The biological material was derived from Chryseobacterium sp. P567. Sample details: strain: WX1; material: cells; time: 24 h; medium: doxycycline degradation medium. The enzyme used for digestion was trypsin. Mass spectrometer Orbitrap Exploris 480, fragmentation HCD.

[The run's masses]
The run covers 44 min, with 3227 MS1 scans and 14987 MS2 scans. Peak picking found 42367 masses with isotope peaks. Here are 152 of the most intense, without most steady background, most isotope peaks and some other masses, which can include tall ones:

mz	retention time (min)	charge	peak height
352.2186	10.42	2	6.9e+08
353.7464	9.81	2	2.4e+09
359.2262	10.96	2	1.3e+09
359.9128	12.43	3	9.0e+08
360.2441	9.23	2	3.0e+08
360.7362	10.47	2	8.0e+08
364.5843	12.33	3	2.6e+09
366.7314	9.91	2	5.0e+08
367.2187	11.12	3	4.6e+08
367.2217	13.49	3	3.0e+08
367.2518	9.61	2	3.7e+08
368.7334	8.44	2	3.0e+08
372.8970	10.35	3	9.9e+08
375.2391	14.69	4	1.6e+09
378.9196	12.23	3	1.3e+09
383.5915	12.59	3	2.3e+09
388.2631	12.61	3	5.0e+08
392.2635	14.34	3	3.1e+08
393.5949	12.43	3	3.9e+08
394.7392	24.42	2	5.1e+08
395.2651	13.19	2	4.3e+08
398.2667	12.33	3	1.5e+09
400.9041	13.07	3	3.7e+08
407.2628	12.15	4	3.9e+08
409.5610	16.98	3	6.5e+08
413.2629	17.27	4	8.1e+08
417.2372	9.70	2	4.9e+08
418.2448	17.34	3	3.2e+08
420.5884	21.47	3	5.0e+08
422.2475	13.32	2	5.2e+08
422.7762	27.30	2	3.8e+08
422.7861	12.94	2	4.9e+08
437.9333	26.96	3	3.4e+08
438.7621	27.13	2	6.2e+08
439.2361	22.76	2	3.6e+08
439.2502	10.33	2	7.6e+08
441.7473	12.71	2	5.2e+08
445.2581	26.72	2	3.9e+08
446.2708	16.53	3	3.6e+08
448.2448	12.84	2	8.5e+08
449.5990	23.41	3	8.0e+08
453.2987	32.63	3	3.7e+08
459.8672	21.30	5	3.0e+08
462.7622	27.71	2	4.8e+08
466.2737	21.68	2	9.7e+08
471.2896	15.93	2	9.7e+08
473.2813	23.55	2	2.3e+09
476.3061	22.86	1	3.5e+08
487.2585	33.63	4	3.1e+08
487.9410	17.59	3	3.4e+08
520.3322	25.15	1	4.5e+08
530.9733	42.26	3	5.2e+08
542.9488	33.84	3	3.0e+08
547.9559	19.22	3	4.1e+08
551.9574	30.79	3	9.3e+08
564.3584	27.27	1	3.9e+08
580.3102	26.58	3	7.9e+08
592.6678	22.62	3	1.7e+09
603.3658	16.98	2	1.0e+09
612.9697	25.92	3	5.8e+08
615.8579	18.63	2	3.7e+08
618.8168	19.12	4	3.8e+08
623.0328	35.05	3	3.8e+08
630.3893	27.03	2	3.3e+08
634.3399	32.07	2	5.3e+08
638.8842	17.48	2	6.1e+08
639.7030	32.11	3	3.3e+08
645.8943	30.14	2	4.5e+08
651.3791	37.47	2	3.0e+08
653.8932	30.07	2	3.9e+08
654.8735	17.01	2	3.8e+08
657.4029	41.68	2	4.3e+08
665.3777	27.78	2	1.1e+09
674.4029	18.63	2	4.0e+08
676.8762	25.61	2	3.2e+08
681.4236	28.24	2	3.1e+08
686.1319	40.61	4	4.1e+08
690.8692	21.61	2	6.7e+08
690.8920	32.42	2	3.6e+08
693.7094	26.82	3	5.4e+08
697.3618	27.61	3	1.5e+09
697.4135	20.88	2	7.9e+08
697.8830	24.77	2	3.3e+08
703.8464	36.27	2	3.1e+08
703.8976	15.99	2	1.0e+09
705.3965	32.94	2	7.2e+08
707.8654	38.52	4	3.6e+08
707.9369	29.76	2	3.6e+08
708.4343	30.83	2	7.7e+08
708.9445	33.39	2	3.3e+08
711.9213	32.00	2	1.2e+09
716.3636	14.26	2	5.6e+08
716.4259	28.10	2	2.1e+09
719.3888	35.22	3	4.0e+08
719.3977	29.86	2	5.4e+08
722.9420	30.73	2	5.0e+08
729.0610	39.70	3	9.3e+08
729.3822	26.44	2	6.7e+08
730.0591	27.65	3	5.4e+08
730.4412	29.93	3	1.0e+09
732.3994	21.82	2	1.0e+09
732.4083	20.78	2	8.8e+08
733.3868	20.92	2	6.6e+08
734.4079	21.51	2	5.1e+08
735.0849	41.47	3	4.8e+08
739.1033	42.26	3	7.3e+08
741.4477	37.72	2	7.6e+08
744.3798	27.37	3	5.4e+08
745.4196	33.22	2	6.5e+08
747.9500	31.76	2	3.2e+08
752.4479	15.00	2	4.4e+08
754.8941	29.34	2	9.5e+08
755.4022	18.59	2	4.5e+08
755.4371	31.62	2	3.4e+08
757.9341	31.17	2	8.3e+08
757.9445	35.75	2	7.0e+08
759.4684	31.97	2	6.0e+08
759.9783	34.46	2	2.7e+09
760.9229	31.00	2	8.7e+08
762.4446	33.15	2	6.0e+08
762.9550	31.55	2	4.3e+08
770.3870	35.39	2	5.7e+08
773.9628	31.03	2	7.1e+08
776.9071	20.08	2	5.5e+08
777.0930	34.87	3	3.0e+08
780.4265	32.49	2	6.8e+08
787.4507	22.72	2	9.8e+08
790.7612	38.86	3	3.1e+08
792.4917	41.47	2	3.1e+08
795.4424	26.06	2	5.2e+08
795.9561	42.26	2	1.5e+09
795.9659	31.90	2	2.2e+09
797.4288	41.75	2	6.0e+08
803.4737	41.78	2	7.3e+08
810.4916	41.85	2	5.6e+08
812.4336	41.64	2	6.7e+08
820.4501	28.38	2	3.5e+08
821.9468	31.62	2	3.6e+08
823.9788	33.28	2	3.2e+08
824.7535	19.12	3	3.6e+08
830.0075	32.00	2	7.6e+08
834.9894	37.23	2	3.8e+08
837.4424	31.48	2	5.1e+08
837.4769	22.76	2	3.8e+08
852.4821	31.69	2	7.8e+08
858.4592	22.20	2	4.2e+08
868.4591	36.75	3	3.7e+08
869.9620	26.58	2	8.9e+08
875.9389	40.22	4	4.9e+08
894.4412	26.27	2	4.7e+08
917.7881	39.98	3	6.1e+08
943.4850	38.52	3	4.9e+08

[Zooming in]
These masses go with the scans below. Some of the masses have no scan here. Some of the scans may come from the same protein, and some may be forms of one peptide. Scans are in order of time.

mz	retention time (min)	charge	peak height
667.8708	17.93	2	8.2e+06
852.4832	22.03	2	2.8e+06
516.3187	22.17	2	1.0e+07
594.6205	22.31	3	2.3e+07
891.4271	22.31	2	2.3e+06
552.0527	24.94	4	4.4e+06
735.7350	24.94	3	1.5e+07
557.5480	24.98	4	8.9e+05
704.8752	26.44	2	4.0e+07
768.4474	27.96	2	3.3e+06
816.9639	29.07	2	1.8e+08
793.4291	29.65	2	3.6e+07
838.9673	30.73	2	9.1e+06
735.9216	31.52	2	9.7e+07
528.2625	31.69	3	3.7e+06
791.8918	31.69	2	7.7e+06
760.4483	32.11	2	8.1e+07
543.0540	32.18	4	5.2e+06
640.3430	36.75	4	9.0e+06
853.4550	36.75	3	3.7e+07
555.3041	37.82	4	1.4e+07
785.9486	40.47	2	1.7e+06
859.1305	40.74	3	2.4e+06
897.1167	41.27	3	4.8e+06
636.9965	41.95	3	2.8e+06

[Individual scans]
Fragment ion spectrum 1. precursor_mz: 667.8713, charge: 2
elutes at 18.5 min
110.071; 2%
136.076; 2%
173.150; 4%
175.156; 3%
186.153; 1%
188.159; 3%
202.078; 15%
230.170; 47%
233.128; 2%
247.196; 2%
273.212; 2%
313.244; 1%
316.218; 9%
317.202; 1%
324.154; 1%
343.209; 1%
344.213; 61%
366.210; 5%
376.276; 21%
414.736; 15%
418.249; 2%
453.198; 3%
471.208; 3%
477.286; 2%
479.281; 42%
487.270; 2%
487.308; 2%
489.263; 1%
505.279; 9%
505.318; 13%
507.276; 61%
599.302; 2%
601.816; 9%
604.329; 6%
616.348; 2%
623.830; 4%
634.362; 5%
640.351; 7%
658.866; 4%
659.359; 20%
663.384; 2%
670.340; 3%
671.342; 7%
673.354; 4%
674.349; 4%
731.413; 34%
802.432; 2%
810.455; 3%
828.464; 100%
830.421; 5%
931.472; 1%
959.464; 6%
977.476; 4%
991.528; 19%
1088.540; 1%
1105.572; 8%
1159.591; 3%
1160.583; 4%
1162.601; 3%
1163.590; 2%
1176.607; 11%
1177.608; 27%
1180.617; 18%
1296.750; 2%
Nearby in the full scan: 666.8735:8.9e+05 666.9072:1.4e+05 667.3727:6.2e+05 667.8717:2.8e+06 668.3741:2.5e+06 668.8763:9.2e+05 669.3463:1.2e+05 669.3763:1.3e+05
Shortlist: {"(+229.16)-NYPPEEK(+229.16)": "very likely, 90%"}
From: TonB-dependent receptor (EU348_00040, A0A411DH30, Chryseobacterium indologenes)
Peaks accounted for: 828.464 -> y5 | 507.276 -> b2 | 344.213 -> b1 | 230.170 -> cleaved tag | 479.281 -> a2 | 731.413 -> y4 | 376.276 -> y1 | 659.359 -> prec-NH3²⁺ | 991.528 -> y6 | 414.736 -> y5²⁺ | 505.318 -> y2 | 316.218 -> a1 | 604.329 -> b3 | 959.464 -> b6 | 634.362 -> y3 | 366.210 -> y4²⁺ | 830.421 -> b5 | 658.866 -> prec-H2O²⁺ | 810.455 -> y5-H2O | 453.198 -> int PPEE | 136.076 -> imm(Y) | 616.348 -> y3-H2O | 802.432 -> a5 | 487.308 -> y2-H2O | 931.472 -> a6 | 324.154 -> int PPE | 489.263 -> b2-H2O

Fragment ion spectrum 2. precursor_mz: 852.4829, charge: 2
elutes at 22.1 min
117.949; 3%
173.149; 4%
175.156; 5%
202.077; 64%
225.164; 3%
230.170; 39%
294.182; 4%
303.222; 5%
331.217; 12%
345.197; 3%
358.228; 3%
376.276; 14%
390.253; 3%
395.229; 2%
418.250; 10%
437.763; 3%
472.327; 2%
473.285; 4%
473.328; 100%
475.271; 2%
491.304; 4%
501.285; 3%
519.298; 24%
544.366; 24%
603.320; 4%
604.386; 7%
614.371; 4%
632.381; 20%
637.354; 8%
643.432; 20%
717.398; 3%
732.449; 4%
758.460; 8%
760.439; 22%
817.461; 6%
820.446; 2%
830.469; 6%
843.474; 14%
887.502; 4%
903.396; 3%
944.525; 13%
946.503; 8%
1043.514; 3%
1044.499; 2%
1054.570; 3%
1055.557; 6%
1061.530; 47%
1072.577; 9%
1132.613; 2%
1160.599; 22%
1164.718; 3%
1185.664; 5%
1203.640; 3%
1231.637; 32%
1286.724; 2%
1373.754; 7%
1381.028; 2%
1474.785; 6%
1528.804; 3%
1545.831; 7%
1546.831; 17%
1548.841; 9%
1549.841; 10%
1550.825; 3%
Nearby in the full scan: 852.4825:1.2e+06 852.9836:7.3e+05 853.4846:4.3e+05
Shortlist: {"(+229.16)-TSTIQGEDVAPK(+229.16)": "near certain, 99%"}
From: TonB-dependent receptor (EU348_00040, A0A411DH30, Chryseobacterium indologenes)
Peaks accounted for: 473.328 -> y2 | 1061.530 -> b8 | 230.170 -> cleaved tag | 1231.637 -> b10 | 519.298 -> b3 | 544.366 -> y3 | 1160.599 -> b9 | 760.439 -> b5 | 643.432 -> y4 | 632.381 -> b4 | 843.474 -> prec-H2O²⁺ | 376.276 -> y1 | 944.525 -> y7 | 331.217 -> b1 | 418.250 -> b2 | 1072.577 -> y8 | 946.503 -> b7 | 758.460 -> y5 | 604.386 -> a4 | 1373.754 -> y11 | 817.461 -> b6 | 1055.557 -> y8-NH3 | 303.222 -> a1 | 1185.664 -> y9 | 614.371 -> b4-H2O | 887.502 -> y6 | 732.449 -> a5 | 491.304 -> a3 | 501.285 -> b3-H2O | 1054.570 -> y8-H2O | 1203.640 -> a10 | 390.253 -> a2 | 1043.514 -> b8-H2O | 1286.724 -> y10 | 1044.499 -> b8-NH3

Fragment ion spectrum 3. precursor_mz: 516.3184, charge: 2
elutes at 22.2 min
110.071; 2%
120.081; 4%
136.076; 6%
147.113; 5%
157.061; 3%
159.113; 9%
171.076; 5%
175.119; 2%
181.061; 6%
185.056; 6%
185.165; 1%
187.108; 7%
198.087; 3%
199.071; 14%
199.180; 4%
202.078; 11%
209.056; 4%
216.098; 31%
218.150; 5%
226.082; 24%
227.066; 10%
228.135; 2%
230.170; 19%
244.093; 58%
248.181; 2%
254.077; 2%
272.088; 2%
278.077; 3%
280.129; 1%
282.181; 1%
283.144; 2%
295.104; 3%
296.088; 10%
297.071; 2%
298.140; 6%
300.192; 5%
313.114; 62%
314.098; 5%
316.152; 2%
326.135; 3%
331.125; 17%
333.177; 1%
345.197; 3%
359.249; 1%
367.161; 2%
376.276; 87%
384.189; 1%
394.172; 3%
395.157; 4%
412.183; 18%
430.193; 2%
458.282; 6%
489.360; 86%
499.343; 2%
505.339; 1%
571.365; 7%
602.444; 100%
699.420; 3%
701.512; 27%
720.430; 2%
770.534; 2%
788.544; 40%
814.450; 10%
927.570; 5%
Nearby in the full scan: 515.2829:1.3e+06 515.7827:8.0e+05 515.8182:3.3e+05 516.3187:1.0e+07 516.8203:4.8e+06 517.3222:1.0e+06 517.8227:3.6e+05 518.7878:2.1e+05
Shortlist: {"NESVLIK(+229.16)": "near certain, 98%"}
From: DoxX family protein (EU348_16055, A0A411DQI3, Chryseobacterium indologenes)
Peaks accounted for: 602.444 -> y3 | 376.276 -> y1 | 489.360 -> y2 | 313.114 -> b3-H2O | 244.093 -> b2 | 788.544 -> y5 | 216.098 -> a2 | 701.512 -> y4 | 226.082 -> b2-H2O | 230.170 -> cleaved tag | 412.183 -> b4-H2O | 331.125 -> b3 | 227.066 -> b2-NH3 | 159.113 -> int SV-CO | 187.108 -> int SV | 298.140 -> int ESV-H2O | 314.098 -> b3-NH3 | 300.192 -> int SVL | 430.193 -> b4 | 316.152 -> int ESV | 770.534 -> y5-H2O | 359.249 -> y1-NH3 | 282.181 -> int SVL-H2O

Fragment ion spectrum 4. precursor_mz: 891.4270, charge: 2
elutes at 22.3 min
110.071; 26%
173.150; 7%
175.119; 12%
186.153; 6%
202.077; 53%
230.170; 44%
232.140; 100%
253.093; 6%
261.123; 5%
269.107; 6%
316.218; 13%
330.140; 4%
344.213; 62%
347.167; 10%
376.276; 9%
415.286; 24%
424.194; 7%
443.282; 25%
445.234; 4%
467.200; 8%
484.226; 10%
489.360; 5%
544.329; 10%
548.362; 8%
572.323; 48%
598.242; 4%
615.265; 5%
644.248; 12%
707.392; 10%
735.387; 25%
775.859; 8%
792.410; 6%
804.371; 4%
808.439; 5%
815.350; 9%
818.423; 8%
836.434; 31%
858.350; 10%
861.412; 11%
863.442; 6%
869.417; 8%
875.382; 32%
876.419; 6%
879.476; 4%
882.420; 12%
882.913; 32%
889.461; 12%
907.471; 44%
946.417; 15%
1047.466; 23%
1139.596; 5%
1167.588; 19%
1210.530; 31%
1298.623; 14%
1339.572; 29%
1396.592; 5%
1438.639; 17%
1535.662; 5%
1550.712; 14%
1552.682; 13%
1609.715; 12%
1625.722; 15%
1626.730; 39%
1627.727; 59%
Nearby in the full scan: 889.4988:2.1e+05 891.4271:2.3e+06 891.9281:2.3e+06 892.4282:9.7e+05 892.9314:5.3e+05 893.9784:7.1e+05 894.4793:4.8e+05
Shortlist: {"(+229.16)-NVEYTAPYMHDGR": "near certain, 99%"}
From: Cytochrome C peroxidase (AOB46_14835, A0A0N0IV88, Chryseobacterium indologenes)
Peaks accounted for: 232.140 -> y2 | 344.213 -> b1 | 572.323 -> b3 | 907.471 -> b6 | 230.170 -> cleaved tag | 882.913 -> prec-NH3²⁺ | 875.382 -> y7 | 836.434 -> b5 | 1210.530 -> y10 | 1339.572 -> y11 | 110.071 -> imm(H) | 735.387 -> b4 | 443.282 -> b2 | 415.286 -> a2 | 1047.466 -> y9 | 1167.588 -> b8 | 1438.639 -> y12 | 946.417 -> y8 | 1550.712 -> b11 | 1298.623 -> b9 | 316.218 -> a1 | 175.119 -> y1 | 882.420 -> prec-H2O²⁺ | 889.461 -> b6-H2O | 644.248 -> int PYMHD | 484.226 -> y4 | 858.350 -> y7-NH3 | 347.167 -> y3 | 544.329 -> a3 | 707.392 -> a4 | 467.200 -> y4-NH3 | 775.859 -> b11²⁺ | 818.423 -> b5-H2O | 269.107 -> int MH | 253.093 -> int HD | 808.439 -> a5 | 615.265 -> y5 | 1139.596 -> a8 | 261.123 -> int PY | 879.476 -> a6 | 598.242 -> y5-NH3 | 804.371 -> b12²⁺ | 330.140 -> y3-NH3

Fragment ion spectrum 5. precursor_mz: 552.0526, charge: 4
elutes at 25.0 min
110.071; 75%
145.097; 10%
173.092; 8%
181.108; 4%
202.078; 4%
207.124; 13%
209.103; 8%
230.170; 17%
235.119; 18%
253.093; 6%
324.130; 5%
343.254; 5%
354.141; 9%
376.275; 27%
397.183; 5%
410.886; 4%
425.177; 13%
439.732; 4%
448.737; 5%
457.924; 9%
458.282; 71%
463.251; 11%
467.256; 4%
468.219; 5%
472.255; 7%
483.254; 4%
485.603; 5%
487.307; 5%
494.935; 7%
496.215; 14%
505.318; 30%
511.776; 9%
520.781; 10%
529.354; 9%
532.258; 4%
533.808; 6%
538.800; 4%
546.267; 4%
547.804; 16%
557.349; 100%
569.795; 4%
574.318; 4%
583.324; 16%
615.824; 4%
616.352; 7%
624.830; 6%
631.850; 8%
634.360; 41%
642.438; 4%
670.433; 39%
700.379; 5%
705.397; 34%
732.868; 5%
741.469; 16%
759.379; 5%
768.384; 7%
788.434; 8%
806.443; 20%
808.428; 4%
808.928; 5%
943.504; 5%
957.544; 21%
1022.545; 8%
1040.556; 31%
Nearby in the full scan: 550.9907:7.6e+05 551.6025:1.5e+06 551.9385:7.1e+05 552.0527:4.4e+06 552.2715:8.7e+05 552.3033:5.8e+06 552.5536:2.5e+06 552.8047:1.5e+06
Shortlist: {"(+229.16)-IDVIATDHAPHTAEEK(+229.16)": "near certain, 99%"}
From: Dihydroorotase (EU348_19890, A0A411DSK7, Chryseobacterium indologenes)
Peaks accounted for: 557.349 -> b3 | 110.071 -> imm(H) | 458.282 -> b2 | 634.360 -> y3 | 670.433 -> b4 | 705.397 -> y4 | 1040.556 -> y7 | 505.318 -> y2 | 376.275 -> y1 | 957.544 -> b7 | 806.443 -> y5 | 235.119 -> int PH | 230.170 -> cleaved tag | 547.804 -> b8²⁺ | 583.324 -> b9²⁺ | 741.469 -> b5 | 425.177 -> int ATDH | 207.124 -> int PH-CO | 463.251 -> y6-H2O²⁺ | 145.097 -> int AT-CO | 520.781 -> y7²⁺ | 354.141 -> int TDH | 529.354 -> a3 | 511.776 -> y7-H2O²⁺ | 1022.545 -> y7-H2O | 209.103 -> int HA | 631.850 -> b10²⁺ | 173.092 -> int AT | 788.434 -> y5-H2O | 768.384 -> y12²⁺ | 616.352 -> y3-H2O | 472.255 -> y6²⁺ | 253.093 -> int DH | 624.830 -> y9²⁺ | 759.379 -> y12-H2O²⁺ | 943.504 -> y6 | 732.868 -> y11²⁺ | 324.130 -> int DHA | 343.254 -> b1 | 700.379 -> b11²⁺ | 487.307 -> y2-H2O | 467.256 -> b11³⁺ | 642.438 -> a4 | 538.800 -> b8-H2O²⁺ | 615.824 -> y9-H2O²⁺ | 574.318 -> b9-H2O²⁺ | 181.108 -> int HA-CO

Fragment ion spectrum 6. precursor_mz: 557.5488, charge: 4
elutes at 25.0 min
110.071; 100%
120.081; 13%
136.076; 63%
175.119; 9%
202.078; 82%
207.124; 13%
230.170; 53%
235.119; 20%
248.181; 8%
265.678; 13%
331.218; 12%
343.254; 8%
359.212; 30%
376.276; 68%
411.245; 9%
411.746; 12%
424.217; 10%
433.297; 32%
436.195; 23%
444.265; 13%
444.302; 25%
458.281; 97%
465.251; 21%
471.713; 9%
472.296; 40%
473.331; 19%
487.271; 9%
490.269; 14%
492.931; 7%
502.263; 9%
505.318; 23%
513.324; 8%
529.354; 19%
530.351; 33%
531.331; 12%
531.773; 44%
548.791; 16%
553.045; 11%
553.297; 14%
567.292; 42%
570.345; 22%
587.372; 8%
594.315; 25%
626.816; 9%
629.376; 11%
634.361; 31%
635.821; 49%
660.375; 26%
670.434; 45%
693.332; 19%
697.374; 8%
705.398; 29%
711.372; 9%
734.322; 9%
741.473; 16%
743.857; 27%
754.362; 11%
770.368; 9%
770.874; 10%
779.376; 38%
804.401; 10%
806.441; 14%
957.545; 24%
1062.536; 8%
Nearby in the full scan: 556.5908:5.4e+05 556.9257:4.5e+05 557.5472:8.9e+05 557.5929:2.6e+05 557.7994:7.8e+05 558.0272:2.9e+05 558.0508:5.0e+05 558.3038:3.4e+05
Shortlist: unassigned

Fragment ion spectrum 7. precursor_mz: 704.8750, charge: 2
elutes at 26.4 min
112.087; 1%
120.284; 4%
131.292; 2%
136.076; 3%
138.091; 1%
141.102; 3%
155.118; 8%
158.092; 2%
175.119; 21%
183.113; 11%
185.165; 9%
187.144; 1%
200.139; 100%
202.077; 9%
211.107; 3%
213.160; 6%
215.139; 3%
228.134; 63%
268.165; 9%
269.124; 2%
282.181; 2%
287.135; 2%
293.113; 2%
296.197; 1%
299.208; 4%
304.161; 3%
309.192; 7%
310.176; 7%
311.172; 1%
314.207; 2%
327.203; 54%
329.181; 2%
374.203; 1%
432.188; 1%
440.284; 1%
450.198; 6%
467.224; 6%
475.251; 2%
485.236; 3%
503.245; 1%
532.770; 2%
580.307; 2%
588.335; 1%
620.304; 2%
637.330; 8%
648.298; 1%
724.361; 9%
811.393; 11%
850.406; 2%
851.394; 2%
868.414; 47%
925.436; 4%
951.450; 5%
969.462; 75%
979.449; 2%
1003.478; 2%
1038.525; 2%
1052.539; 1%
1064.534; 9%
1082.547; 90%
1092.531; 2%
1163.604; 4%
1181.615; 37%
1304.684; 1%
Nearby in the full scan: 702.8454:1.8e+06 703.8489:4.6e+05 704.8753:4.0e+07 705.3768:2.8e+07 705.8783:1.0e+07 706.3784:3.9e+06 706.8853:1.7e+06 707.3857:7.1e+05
Shortlist: {"NLVLTGSSGLYER": "near certain, 99%"}
From: Alpha/beta hydrolase (EU348_19625, A0A411DSD0, Chryseobacterium indologenes)
Peaks accounted for: 200.139 -> a2 | 1082.547 -> y10 | 969.462 -> y9 | 228.134 -> b2 | 327.203 -> b3 | 868.414 -> y8 | 1181.615 -> y11 | 175.119 -> y1 | 811.393 -> y7 | 724.361 -> y6 | 1064.534 -> y10-H2O | 185.165 -> int LV-CO | 637.330 -> y5 | 310.176 -> b3-NH3 | 309.192 -> b3-H2O | 213.160 -> int LV | 450.198 -> y3-NH3 | 467.224 -> y3 | 951.450 -> y9-H2O | 299.208 -> a3 | 1163.604 -> y11-H2O | 485.236 -> y9²⁺ | 211.107 -> b2-NH3 | 215.139 -> int LT | 304.161 -> y2 | 136.076 -> imm(Y) | 287.135 -> y2-NH3 | 293.113 -> int YE | 850.406 -> y8-H2O | 580.307 -> y4 | 851.394 -> y8-NH3 | 314.207 -> int VLT | 620.304 -> y5-NH3 | 158.092 -> y1-NH3 | 532.770 -> y10-H2O²⁺ | 112.087 -> imm(R-NH3) | 296.197 -> int VLT-H2O | 440.284 -> b4 | 187.144 -> int LT-CO

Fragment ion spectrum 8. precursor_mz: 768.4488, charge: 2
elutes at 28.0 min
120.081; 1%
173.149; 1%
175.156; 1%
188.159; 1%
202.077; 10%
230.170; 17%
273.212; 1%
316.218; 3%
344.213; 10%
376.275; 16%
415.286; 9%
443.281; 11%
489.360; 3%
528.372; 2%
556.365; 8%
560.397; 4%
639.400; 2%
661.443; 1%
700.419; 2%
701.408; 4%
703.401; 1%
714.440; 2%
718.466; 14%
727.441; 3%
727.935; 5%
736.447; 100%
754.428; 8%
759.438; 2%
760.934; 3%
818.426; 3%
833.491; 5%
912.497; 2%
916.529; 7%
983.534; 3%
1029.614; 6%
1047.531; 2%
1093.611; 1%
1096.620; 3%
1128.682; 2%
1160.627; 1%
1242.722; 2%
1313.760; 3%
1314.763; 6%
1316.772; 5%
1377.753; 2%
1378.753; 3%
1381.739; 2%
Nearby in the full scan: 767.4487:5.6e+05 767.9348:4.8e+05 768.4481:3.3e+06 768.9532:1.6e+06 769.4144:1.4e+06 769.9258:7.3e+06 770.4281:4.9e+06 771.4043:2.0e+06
Shortlist: {"(+229.16)-NVLM(+15.99)DGTAIK(+229.16)": "near certain, 99%"}
From: DoxX family protein (EU348_16055, A0A411DQI3, Chryseobacterium indologenes)
Peaks accounted for: 736.447 -> prec-CH4SO²⁺ | 230.170 -> cleaved tag | 376.275 -> y1 | 718.466 -> y5 | 443.281 -> b2 | 344.213 -> b1 | 415.286 -> a2 | 754.428 -> b5-CH4SO | 556.365 -> b3 | 916.529 -> y7-CH4SO | 1029.614 -> y8-CH4SO | 833.491 -> y6 | 560.397 -> y3 | 818.426 -> b5 | 983.534 -> b8-CH4SO | 489.360 -> y2 | 316.218 -> a1 | 1096.620 -> b9-CH4SO | 759.438 -> prec-H2O²⁺ | 639.400 -> b4-CH4SO | 1128.682 -> y9-CH4SO | 528.372 -> a3 | 912.497 -> b7-CH4SO | 1047.531 -> b8 | 661.443 -> y4 | 1093.611 -> y8 | 1160.627 -> b9 | 703.401 -> b4

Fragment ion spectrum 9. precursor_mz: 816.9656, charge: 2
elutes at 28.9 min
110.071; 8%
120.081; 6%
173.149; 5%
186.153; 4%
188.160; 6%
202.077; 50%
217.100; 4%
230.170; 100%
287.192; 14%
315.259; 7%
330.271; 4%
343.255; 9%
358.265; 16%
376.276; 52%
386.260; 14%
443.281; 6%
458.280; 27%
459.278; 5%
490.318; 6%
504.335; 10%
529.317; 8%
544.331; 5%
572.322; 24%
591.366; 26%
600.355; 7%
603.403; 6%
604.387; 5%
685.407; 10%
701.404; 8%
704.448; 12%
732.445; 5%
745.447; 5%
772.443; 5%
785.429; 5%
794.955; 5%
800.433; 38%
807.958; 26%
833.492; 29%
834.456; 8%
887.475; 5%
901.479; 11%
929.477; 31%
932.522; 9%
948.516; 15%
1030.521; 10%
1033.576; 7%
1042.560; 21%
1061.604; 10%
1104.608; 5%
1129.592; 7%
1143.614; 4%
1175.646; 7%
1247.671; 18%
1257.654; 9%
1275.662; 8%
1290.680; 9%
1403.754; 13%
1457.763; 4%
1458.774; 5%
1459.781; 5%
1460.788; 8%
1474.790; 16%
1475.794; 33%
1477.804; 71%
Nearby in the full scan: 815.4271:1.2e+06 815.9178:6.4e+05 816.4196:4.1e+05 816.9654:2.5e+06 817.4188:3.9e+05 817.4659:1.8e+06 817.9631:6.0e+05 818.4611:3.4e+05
Shortlist: {"(+229.16)-IDAATAEELNK(+229.16)": "near certain, 99%"}
From: Bifunctional purine biosynthesis protein PurH (purH, A0A411DM61, Chryseobacterium indologenes)
Peaks accounted for: 230.170 -> cleaved tag | 376.276 -> y1 | 458.280 -> b2 | 807.958 -> prec-H2O²⁺ | 358.265 -> y1-H2O | 901.479 -> b7 | 1030.521 -> b8 | 343.255 -> b1 | 932.522 -> y6 | 1257.654 -> b10 | 1290.680 -> y10 | 529.317 -> b3 | 701.404 -> b5 | 1175.646 -> y9 | 315.259 -> a1 | 1033.576 -> y7 | 600.355 -> b4 | 603.403 -> y3 | 490.318 -> y2 | 1104.608 -> y8 | 732.445 -> y4 | 772.443 -> b6 | 1143.614 -> b9

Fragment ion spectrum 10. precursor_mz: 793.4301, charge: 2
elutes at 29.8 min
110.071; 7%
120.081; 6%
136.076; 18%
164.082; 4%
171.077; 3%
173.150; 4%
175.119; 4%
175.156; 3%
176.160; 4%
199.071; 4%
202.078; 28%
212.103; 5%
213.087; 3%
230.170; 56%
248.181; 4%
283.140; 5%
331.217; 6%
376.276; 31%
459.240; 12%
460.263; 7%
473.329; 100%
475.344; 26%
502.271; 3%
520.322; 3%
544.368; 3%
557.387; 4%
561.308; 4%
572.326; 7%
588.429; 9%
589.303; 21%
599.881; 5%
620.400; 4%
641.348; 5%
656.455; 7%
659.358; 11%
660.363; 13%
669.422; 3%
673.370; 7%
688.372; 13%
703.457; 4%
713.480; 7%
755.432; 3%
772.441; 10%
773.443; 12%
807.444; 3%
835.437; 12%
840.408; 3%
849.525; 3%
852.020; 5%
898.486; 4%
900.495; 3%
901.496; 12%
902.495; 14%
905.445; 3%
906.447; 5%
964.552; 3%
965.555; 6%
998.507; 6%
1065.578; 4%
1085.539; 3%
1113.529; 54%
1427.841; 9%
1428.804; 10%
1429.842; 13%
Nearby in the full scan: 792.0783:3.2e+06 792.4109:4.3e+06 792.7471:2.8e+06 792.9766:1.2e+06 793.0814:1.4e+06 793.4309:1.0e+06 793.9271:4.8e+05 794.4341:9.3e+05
Shortlist: {"(+229.16)-TEEVFYDPK(+229.16)": "near certain, 99%"}
From: Alpha/beta hydrolase (EU348_19625, A0A411DSD0, Chryseobacterium indologenes)
Peaks accounted for: 473.329 -> y2 | 230.170 -> cleaved tag | 1113.529 -> b7 | 376.276 -> y1 | 589.303 -> b3 | 136.076 -> imm(Y) | 688.372 -> b4 | 835.437 -> b5 | 460.263 -> b2 | 120.081 -> imm(F) | 998.507 -> b6 | 331.217 -> b1 | 561.308 -> a3 | 898.486 -> y5 | 213.087 -> int DP | 1085.539 -> a7 | 807.444 -> a5

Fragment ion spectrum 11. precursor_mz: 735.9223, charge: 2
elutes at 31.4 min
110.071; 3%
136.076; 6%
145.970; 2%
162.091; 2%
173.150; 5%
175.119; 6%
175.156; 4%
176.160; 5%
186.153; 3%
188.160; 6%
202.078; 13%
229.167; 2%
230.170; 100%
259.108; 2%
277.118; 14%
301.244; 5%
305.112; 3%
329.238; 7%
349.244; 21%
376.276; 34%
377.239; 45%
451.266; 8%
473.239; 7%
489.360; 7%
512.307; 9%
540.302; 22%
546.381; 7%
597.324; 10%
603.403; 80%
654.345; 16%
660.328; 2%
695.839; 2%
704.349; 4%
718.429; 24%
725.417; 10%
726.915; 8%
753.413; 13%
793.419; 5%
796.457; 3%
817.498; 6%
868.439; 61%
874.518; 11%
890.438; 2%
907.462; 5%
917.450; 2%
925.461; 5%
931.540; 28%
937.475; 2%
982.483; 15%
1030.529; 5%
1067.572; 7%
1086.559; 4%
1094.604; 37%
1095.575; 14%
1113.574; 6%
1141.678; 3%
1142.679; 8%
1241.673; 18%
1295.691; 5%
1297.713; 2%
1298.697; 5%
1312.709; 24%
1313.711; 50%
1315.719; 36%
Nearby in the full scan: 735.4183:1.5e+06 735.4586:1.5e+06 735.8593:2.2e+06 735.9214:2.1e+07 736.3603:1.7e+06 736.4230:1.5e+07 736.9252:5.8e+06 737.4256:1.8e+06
Shortlist: {"(+229.16)-FYGGVDGGLK(+229.16)": "near certain, 99%"}
From: TonB-dependent receptor (EU348_00040, A0A411DH30, Chryseobacterium indologenes)
Peaks accounted for: 230.170 -> cleaved tag | 603.403 -> y4 | 868.439 -> b6 | 377.239 -> b1 | 1094.604 -> y9 | 376.276 -> y1 | 931.540 -> y8 | 718.429 -> y5 | 540.302 -> b2 | 349.244 -> a1 | 654.345 -> b4 | 982.483 -> b8 | 1095.575 -> b9 | 753.413 -> b5 | 874.518 -> y7 | 597.324 -> b3 | 725.417 -> a5 | 512.307 -> a2 | 726.915 -> prec-H2O²⁺ | 546.381 -> y3 | 489.360 -> y2 | 1067.572 -> a9 | 136.076 -> imm(Y) | 817.498 -> y6 | 925.461 -> b7

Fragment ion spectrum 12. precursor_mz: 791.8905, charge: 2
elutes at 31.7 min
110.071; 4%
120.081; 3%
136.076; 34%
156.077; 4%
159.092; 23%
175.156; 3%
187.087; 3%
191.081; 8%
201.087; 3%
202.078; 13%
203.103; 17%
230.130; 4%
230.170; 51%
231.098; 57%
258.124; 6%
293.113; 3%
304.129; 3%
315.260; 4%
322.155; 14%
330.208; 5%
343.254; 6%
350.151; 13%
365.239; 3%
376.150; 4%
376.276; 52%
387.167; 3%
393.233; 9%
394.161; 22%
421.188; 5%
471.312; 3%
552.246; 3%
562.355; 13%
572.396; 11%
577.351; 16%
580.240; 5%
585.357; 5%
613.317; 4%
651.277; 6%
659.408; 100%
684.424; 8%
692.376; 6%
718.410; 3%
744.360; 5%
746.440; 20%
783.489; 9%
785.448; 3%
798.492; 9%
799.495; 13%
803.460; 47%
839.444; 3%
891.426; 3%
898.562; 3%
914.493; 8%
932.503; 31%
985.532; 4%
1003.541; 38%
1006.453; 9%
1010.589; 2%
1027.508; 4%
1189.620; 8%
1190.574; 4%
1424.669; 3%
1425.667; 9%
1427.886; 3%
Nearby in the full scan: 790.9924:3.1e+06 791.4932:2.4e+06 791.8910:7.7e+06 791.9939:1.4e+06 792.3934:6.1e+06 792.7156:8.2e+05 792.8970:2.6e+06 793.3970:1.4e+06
Shortlist: {"TEYWAEGSPWK(+229.16)": "near certain, 99%"}
From: DoxX family protein (EU348_16055, A0A411DQI3, Chryseobacterium indologenes)
Peaks accounted for: 659.408 -> y3 | 231.098 -> b2 | 376.276 -> y1 | 230.170 -> cleaved tag | 803.460 -> y5 | 1003.541 -> y7 | 136.076 -> imm(Y) | 932.503 -> y6 | 159.092 -> imm(W) | 394.161 -> b3 | 746.440 -> y4 | 203.103 -> a2 | 322.155 -> int YW-CO | 350.151 -> int YW | 562.355 -> y2 | 393.233 -> y5-H2O²⁺ | 1189.620 -> y8 | 914.493 -> y6-H2O | 651.277 -> b5 | 258.124 -> int WA | 580.240 -> b4 | 421.188 -> int YWA | 985.532 -> y7-H2O | 230.130 -> int WA-CO | 376.150 -> b3-H2O | 785.448 -> y5-H2O | 387.167 -> int WAE | 293.113 -> int EY | 201.087 -> int AE | 552.246 -> a4

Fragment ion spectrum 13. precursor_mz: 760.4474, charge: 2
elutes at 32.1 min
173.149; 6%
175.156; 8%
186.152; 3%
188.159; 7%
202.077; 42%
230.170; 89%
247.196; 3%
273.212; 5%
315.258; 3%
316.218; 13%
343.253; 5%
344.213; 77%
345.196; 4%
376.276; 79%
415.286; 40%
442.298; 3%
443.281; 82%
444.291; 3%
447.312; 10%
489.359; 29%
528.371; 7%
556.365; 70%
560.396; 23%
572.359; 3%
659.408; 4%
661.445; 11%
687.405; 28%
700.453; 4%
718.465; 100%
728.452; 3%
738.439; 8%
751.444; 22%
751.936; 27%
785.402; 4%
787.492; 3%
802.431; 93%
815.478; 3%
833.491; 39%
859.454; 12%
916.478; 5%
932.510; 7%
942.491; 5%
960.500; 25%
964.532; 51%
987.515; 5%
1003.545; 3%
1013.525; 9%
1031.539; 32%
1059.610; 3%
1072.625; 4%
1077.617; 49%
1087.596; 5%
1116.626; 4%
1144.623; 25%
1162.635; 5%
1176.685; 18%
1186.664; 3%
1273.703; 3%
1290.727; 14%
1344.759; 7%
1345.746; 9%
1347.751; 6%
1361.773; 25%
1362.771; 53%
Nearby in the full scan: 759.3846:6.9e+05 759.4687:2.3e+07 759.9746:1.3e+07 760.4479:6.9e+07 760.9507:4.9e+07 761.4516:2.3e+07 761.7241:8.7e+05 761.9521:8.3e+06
Compared with scan 8, the neutral mass is about 16.00 Da lighter. Shared peaks include scan 8's b2, b3, y1, y2, y3, y4, y5 and y6. Shifted by that mass: that scan's b4 to 687.405, b5 to 802.431, b8 to 1031.539, b9 to 1144.623, y8 to 1077.617.
Shortlist: {"(+229.16)-NVLMDGTAIK(+229.16)": "near certain, 99%"}
From: DoxX family protein (EU348_16055, A0A411DQI3, Chryseobacterium indologenes)
Peaks accounted for: 718.465 -> y5 | 802.431 -> b5 | 230.170 -> cleaved tag | 443.281 -> b2 | 376.276 -> y1 | 344.213 -> b1 | 556.365 -> b3 | 964.532 -> y7 | 1077.617 -> y8 | 415.286 -> a2 | 833.491 -> y6 | 1031.539 -> b8 | 489.359 -> y2 | 687.405 -> b4 | 751.936 -> prec-NH3²⁺ | 960.500 -> b7 | 1144.623 -> b9 | 560.396 -> y3 | 751.444 -> prec-H2O²⁺ | 1176.685 -> y9 | 316.218 -> a1 | 859.454 -> b6 | 661.445 -> y4 | 1013.525 -> b8-H2O | 932.510 -> a7 | 528.371 -> a3 | 942.491 -> b7-H2O | 659.408 -> a4 | 1116.626 -> a9 | 785.402 -> b5-NH3 | 700.453 -> y5-H2O | 815.478 -> y6-H2O | 1003.545 -> a8 | 1059.610 -> y8-H2O

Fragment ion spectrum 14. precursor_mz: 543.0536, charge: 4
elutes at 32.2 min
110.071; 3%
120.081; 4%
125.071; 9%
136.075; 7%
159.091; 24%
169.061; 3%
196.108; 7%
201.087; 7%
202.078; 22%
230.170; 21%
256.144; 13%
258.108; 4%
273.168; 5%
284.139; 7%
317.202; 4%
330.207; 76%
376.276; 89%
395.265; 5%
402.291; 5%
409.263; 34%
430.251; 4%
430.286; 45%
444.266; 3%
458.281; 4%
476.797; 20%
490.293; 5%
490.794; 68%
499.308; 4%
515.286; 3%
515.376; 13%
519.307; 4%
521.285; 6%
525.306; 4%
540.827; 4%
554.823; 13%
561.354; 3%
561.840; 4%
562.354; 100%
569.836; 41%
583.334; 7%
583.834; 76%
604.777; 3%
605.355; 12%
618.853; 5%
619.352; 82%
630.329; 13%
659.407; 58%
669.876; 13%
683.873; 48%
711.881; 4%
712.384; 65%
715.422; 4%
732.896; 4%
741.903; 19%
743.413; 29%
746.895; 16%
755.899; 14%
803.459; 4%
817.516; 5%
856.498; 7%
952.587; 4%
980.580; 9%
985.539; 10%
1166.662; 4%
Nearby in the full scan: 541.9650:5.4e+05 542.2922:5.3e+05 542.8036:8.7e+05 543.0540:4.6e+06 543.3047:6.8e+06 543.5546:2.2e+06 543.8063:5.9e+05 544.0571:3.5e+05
Against scan 12, the neutral mass is about 586.42 Da heavier. The peaks in common include scan 12's y1, y2, y3 and y5. Moved by the same mass: that scan's b2 to 817.516 (b3 here), b3 to 980.580 (b4 here), b4 to 1166.662 (b5 here).
Shortlist: {"(+229.16)-K(+229.16)TEYWAEGSPWK(+229.16)": "near certain, 99%"}
From: DoxX family protein (EU348_16055, A0A411DQI3, Chryseobacterium indologenes)
Peaks accounted for: 562.354 -> y2 | 376.276 -> y1 | 619.352 -> b6²⁺ | 583.834 -> b5²⁺ | 330.207 -> y3²⁺ | 490.794 -> b4²⁺ | 712.384 -> b8²⁺ | 659.407 -> y3 | 683.873 -> b7²⁺ | 409.263 -> b3²⁺ | 159.091 -> imm(W) | 230.170 -> cleaved tag | 746.895 -> b9-H2O²⁺ | 755.899 -> b9²⁺ | 256.144 -> int PW-CO | 985.539 -> y7-H2O | 980.580 -> b4 | 284.139 -> int PW | 201.087 -> int AE | 136.075 -> imm(Y) | 817.516 -> b3 | 273.168 -> y2-NH3²⁺ | 1166.662 -> b5 | 258.108 -> int AEG | 803.459 -> y5 | 952.587 -> a4

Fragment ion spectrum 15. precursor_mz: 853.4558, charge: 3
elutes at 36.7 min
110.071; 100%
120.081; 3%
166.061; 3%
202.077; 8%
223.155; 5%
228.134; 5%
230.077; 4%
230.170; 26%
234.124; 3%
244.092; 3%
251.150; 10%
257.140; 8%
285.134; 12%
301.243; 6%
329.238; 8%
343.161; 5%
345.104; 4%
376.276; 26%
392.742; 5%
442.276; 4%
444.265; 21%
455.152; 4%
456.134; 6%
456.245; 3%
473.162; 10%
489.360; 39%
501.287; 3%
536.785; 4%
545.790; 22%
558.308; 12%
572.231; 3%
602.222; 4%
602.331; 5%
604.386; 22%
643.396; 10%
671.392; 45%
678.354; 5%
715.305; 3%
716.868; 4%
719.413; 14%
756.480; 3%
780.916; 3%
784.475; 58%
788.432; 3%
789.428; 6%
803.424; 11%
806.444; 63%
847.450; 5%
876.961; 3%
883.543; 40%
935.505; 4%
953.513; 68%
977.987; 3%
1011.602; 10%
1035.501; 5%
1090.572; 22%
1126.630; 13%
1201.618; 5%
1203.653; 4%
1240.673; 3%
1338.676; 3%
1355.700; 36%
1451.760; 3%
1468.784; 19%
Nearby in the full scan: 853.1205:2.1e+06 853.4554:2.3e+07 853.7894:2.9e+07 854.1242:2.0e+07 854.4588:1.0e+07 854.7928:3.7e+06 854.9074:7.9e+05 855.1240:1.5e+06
Shortlist: {"(+229.16)-VDGGILVQDNDLHFSDDIK(+229.16)": "near certain, 99%"}
From: Bifunctional purine biosynthesis protein PurH (purH, A0A411DM61, Chryseobacterium indologenes)
Peaks accounted for: 110.071 -> imm(H) | 953.513 -> y6 | 806.444 -> y5 | 784.475 -> b6 | 671.392 -> b5 | 883.543 -> b7 | 489.360 -> y2 | 1355.700 -> b11 | 376.276 -> y1 | 230.170 -> cleaved tag | 1090.572 -> y7 | 604.386 -> y3 | 545.790 -> y7²⁺ | 444.265 -> b2 | 1468.784 -> b12 | 719.413 -> y4 | 1126.630 -> b9 | 285.134 -> int HF | 558.308 -> b4 | 803.424 -> b13²⁺ | 643.396 -> a5 | 1011.602 -> b8 | 473.162 -> int QDND | 251.150 -> int LH | 257.140 -> int HF-CO | 329.238 -> b1 | 301.243 -> a1 | 1035.501 -> b17²⁺ | 343.161 -> int VQD | 602.331 -> y8²⁺ | 228.134 -> int VQ | 223.155 -> int LH-CO | 847.450 -> prec-H2O³⁺ | 1203.653 -> y8 | 935.505 -> y6-H2O | 230.077 -> int DN | 345.104 -> int DND | 716.868 -> y10²⁺ | 536.785 -> y7-H2O²⁺ | 120.081 -> imm(F) | 788.432 -> y5-H2O | 244.092 -> int QD | 1338.676 -> b11-NH3 | 756.480 -> a6 | 876.961 -> b14²⁺ | 1240.673 -> b10 | 456.245 -> int LVQD | 1451.760 -> b12-NH3 | 501.287 -> b3 | 977.987 -> b16²⁺

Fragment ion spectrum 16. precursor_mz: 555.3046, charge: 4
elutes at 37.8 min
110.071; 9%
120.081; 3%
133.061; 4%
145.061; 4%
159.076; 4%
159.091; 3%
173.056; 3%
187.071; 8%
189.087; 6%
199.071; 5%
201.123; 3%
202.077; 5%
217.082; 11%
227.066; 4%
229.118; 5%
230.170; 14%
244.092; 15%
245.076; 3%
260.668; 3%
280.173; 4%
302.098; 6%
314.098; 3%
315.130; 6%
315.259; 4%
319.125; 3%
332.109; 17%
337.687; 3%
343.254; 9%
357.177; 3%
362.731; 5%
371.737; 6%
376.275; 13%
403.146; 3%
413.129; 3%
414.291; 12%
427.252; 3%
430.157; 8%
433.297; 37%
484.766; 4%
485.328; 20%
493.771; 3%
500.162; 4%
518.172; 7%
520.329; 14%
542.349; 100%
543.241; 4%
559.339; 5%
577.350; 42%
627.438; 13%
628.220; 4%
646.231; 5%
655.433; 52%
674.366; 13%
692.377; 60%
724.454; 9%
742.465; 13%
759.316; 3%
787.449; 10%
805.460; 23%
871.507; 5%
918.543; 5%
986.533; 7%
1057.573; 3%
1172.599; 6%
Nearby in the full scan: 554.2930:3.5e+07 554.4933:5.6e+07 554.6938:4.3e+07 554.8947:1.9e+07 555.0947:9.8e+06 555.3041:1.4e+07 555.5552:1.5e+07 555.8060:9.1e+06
Shortlist: none found

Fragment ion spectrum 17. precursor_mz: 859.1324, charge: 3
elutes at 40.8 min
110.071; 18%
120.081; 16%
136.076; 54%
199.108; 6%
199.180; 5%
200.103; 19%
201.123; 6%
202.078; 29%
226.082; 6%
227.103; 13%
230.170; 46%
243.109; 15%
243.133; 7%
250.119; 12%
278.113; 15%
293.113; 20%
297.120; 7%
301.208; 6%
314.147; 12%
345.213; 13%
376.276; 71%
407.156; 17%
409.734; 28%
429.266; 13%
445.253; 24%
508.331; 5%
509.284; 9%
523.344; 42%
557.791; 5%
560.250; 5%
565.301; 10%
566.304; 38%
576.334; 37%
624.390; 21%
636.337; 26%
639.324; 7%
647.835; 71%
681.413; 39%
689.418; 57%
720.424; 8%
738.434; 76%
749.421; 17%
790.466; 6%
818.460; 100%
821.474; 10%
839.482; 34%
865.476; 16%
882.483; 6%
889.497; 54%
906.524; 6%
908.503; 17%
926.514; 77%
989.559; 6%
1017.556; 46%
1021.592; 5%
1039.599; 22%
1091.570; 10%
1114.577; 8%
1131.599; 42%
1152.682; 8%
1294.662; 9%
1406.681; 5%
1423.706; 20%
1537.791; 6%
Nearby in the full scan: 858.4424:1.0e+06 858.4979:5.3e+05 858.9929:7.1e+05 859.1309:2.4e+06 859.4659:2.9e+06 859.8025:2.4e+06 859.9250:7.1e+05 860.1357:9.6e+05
Shortlist: {"(+229.16)-AQFLEAQNYELISTGGTFK(+229.16)": "near certain, 99%"}
From: Bifunctional purine biosynthesis protein PurH (purH, A0A411DM61, Chryseobacterium indologenes)
Peaks accounted for: 818.460 -> b5 | 926.514 -> y7 | 738.434 -> y5 | 376.276 -> y1 | 689.418 -> b4 | 136.076 -> imm(Y) | 889.497 -> b6 | 1017.556 -> b7 | 230.170 -> cleaved tag | 1131.599 -> b8 | 523.344 -> y2 | 681.413 -> y4 | 576.334 -> b3 | 839.482 -> y6 | 1039.599 -> y8 | 624.390 -> y3 | 293.113 -> int YE | 1423.706 -> b10 | 200.103 -> int AQ | 407.156 -> int NYE | 908.503 -> y7-H2O | 120.081 -> imm(F) | 278.113 -> int NY | 243.109 -> int QN | 429.266 -> b2 | 314.147 -> int AQN | 250.119 -> int NY-CO | 821.474 -> y6-H2O | 1294.662 -> b9 | 720.424 -> y5-H2O | 1152.682 -> y9 | 1114.577 -> b8-NH3 | 243.133 -> int LE | 790.466 -> a5 | 201.123 -> int IS | 301.208 -> b1 | 989.559 -> a7 | 1406.681 -> b10-NH3 | 1021.592 -> y8-H2O

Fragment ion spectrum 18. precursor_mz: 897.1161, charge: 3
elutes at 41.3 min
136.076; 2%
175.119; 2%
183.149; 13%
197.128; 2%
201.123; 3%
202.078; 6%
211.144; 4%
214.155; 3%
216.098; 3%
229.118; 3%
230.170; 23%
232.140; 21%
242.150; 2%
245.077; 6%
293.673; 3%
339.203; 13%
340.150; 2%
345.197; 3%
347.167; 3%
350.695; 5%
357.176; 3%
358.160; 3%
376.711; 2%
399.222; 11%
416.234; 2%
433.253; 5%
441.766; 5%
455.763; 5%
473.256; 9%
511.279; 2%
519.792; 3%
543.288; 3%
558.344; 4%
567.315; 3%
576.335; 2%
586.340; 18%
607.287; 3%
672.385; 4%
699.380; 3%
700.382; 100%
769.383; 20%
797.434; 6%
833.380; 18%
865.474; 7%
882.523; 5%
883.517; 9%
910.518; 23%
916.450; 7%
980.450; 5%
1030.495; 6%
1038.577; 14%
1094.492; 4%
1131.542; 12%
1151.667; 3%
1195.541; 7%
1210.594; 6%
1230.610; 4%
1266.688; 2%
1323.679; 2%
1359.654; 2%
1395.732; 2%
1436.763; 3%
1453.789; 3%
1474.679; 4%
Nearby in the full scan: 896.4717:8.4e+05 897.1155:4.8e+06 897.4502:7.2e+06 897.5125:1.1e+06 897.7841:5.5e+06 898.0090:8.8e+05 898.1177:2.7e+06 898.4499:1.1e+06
Shortlist: {"(+229.16)-DAGLNPIQIDEVTNFPEM(+15.99)LDGR": "near certain, 99%"}
From: Bifunctional purine biosynthesis protein PurH (purH, A0A411DM61, Chryseobacterium indologenes)
Peaks accounted for: 700.382 -> b5 | 230.170 -> cleaved tag | 910.518 -> b7 | 232.140 -> y2 | 769.383 -> y7-CH4SO | 833.380 -> y7 | 586.340 -> b4 | 1038.577 -> b8 | 183.149 -> int PI-CO | 339.203 -> int PIQ | 1131.542 -> y10-CH4SO | 473.256 -> b3 | 916.450 -> y8-CH4SO | 1195.541 -> y10 | 1030.495 -> y9-CH4SO | 245.077 -> int DE | 797.434 -> b6 | 882.523 -> a7 | 980.450 -> y8 | 1094.492 -> y9 | 672.385 -> a5 | 211.144 -> int PI | 558.344 -> a4 | 1474.679 -> y13-CH4SO | 1230.610 -> y11-CH4SO | 357.176 -> int QID | 229.118 -> int ID | 543.288 -> y5-CH4SO | 567.315 -> int PIQID | 347.167 -> y3 | 216.098 -> int TN | 358.160 -> int IDE | 1151.667 -> b9 | 201.123 -> int VT | 607.287 -> y5 | 214.155 -> int IQ-CO | 345.197 -> b1 | 1395.732 -> b11 | 1359.654 -> y12-CH4SO | 340.150 -> int IDE-H2O | 242.150 -> int IQ | 175.119 -> y1 | 416.234 -> b2 | 1266.688 -> b10

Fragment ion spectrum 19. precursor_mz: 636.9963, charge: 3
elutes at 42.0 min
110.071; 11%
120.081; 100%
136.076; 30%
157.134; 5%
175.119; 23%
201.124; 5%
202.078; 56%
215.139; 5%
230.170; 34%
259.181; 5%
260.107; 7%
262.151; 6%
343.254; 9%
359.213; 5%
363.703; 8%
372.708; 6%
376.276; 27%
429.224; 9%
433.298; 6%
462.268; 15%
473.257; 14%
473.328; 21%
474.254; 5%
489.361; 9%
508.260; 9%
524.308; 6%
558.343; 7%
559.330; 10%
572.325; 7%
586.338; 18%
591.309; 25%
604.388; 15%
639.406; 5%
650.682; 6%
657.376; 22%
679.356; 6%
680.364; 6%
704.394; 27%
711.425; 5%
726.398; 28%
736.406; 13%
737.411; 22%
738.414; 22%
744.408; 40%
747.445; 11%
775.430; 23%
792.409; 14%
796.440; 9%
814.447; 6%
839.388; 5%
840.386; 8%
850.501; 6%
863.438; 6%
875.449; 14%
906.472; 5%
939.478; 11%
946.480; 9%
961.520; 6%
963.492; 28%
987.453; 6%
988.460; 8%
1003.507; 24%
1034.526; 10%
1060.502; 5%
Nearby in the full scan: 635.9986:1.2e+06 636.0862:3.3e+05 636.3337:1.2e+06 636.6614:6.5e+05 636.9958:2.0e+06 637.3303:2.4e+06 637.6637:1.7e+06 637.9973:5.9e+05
Shortlist: {"(+229.16)-ENLASMAGMAIETVSR": "near certain, 99%"}
From: Response regulator (EU348_21850, A0A411DTP4, Chryseobacterium indologenes)
Peaks accounted for: 744.408 -> b5 | 230.170 -> cleaved tag | 726.398 -> b5-H2O | 963.492 -> y9 | 704.394 -> y6 | 591.309 -> y5 | 1003.507 -> b8 | 775.430 -> y7 | 175.119 -> y1 | 657.376 -> b4 | 586.338 -> b3 | 462.268 -> y4 | 473.257 -> b2 | 875.449 -> b6 | 1034.526 -> y10 | 946.480 -> b7 | 260.107 -> int MAG | 558.343 -> a3 | 262.151 -> y2 | 906.472 -> y8 | 359.213 -> b1

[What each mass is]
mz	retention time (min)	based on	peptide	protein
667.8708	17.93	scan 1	(+229.16)-NYPPEEK(+229.16)	TonB-dependent receptor (A0A411DH30)
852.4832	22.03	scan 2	(+229.16)-TSTIQGEDVAPK(+229.16)	TonB-dependent receptor (A0A411DH30)
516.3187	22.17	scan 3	NESVLIK(+229.16)	DoxX family protein (A0A411DQI3)
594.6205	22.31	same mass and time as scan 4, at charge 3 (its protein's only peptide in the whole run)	(+229.16)-NVEYTAPYMHDGR	Cytochrome C peroxidase (A0A0N0IV88) (rests on one peptide)
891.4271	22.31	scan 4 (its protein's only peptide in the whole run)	(+229.16)-NVEYTAPYMHDGR	Cytochrome C peroxidase (A0A0N0IV88) (rests on one peptide)
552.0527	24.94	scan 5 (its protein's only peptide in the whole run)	(+229.16)-IDVIATDHAPHTAEEK(+229.16)	Dihydroorotase (A0A411DSK7) (rests on one peptide)
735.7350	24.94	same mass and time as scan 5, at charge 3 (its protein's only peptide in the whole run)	(+229.16)-IDVIATDHAPHTAEEK(+229.16)	Dihydroorotase (A0A411DSK7) (rests on one peptide)
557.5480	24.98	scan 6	unlabelled	-
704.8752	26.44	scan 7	NLVLTGSSGLYER	Alpha/beta hydrolase (A0A411DSD0)
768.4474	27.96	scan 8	(+229.16)-NVLM(+15.99)DGTAIK(+229.16)	DoxX family protein (A0A411DQI3)
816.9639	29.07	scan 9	(+229.16)-IDAATAEELNK(+229.16)	purH
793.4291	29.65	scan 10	(+229.16)-TEEVFYDPK(+229.16)	Alpha/beta hydrolase (A0A411DSD0)
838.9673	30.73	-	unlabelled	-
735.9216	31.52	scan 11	(+229.16)-FYGGVDGGLK(+229.16)	TonB-dependent receptor (A0A411DH30)
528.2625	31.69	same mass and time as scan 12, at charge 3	TEYWAEGSPWK(+229.16)	DoxX family protein (A0A411DQI3)
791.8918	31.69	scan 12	TEYWAEGSPWK(+229.16)	DoxX family protein (A0A411DQI3)
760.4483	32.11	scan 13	(+229.16)-NVLMDGTAIK(+229.16)	DoxX family protein (A0A411DQI3)
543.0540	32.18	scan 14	(+229.16)-K(+229.16)TEYWAEGSPWK(+229.16)	DoxX family protein (A0A411DQI3)
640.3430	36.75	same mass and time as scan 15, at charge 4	(+229.16)-VDGGILVQDNDLHFSDDIK(+229.16)	purH
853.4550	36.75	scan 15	(+229.16)-VDGGILVQDNDLHFSDDIK(+229.16)	purH
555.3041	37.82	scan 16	unlabelled	-
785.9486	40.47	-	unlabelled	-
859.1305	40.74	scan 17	(+229.16)-AQFLEAQNYELISTGGTFK(+229.16)	purH
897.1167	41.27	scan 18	(+229.16)-DAGLNPIQIDEVTNFPEM(+15.99)LDGR	purH
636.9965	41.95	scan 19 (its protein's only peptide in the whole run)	(+229.16)-ENLASMAGMAIETVSR	Response regulator (A0A411DTP4) (rests on one peptide)

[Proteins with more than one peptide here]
- Scans 1, 2 and 11: 3 peptides of TonB-dependent receptor (EU348_00040, A0A411DH30, Chryseobacterium indologenes). These scans cover residues 53-59, 79-90 and 342-351 of its 587 residues.
- Scans 3, 8, 12, 13 and 14: 4 peptides of DoxX family protein (EU348_16055, A0A411DQI3, Chryseobacterium indologenes). These scans cover residues 233-244, 250-256 and 332-341 of its 369 residues.
- Scans 7 and 10: 2 peptides of Alpha/beta hydrolase (EU348_19625, A0A411DSD0, Chryseobacterium indologenes). These scans cover residues 110-122 and 141-149 of its 253 residues.
- Scans 9, 15, 17 and 18: 4 peptides of Bifunctional purine biosynthesis protein PurH (purH, A0A411DM61, Chryseobacterium indologenes). These scans cover residues 20-38, 42-63, 309-319 and 362-380 of its 505 residues.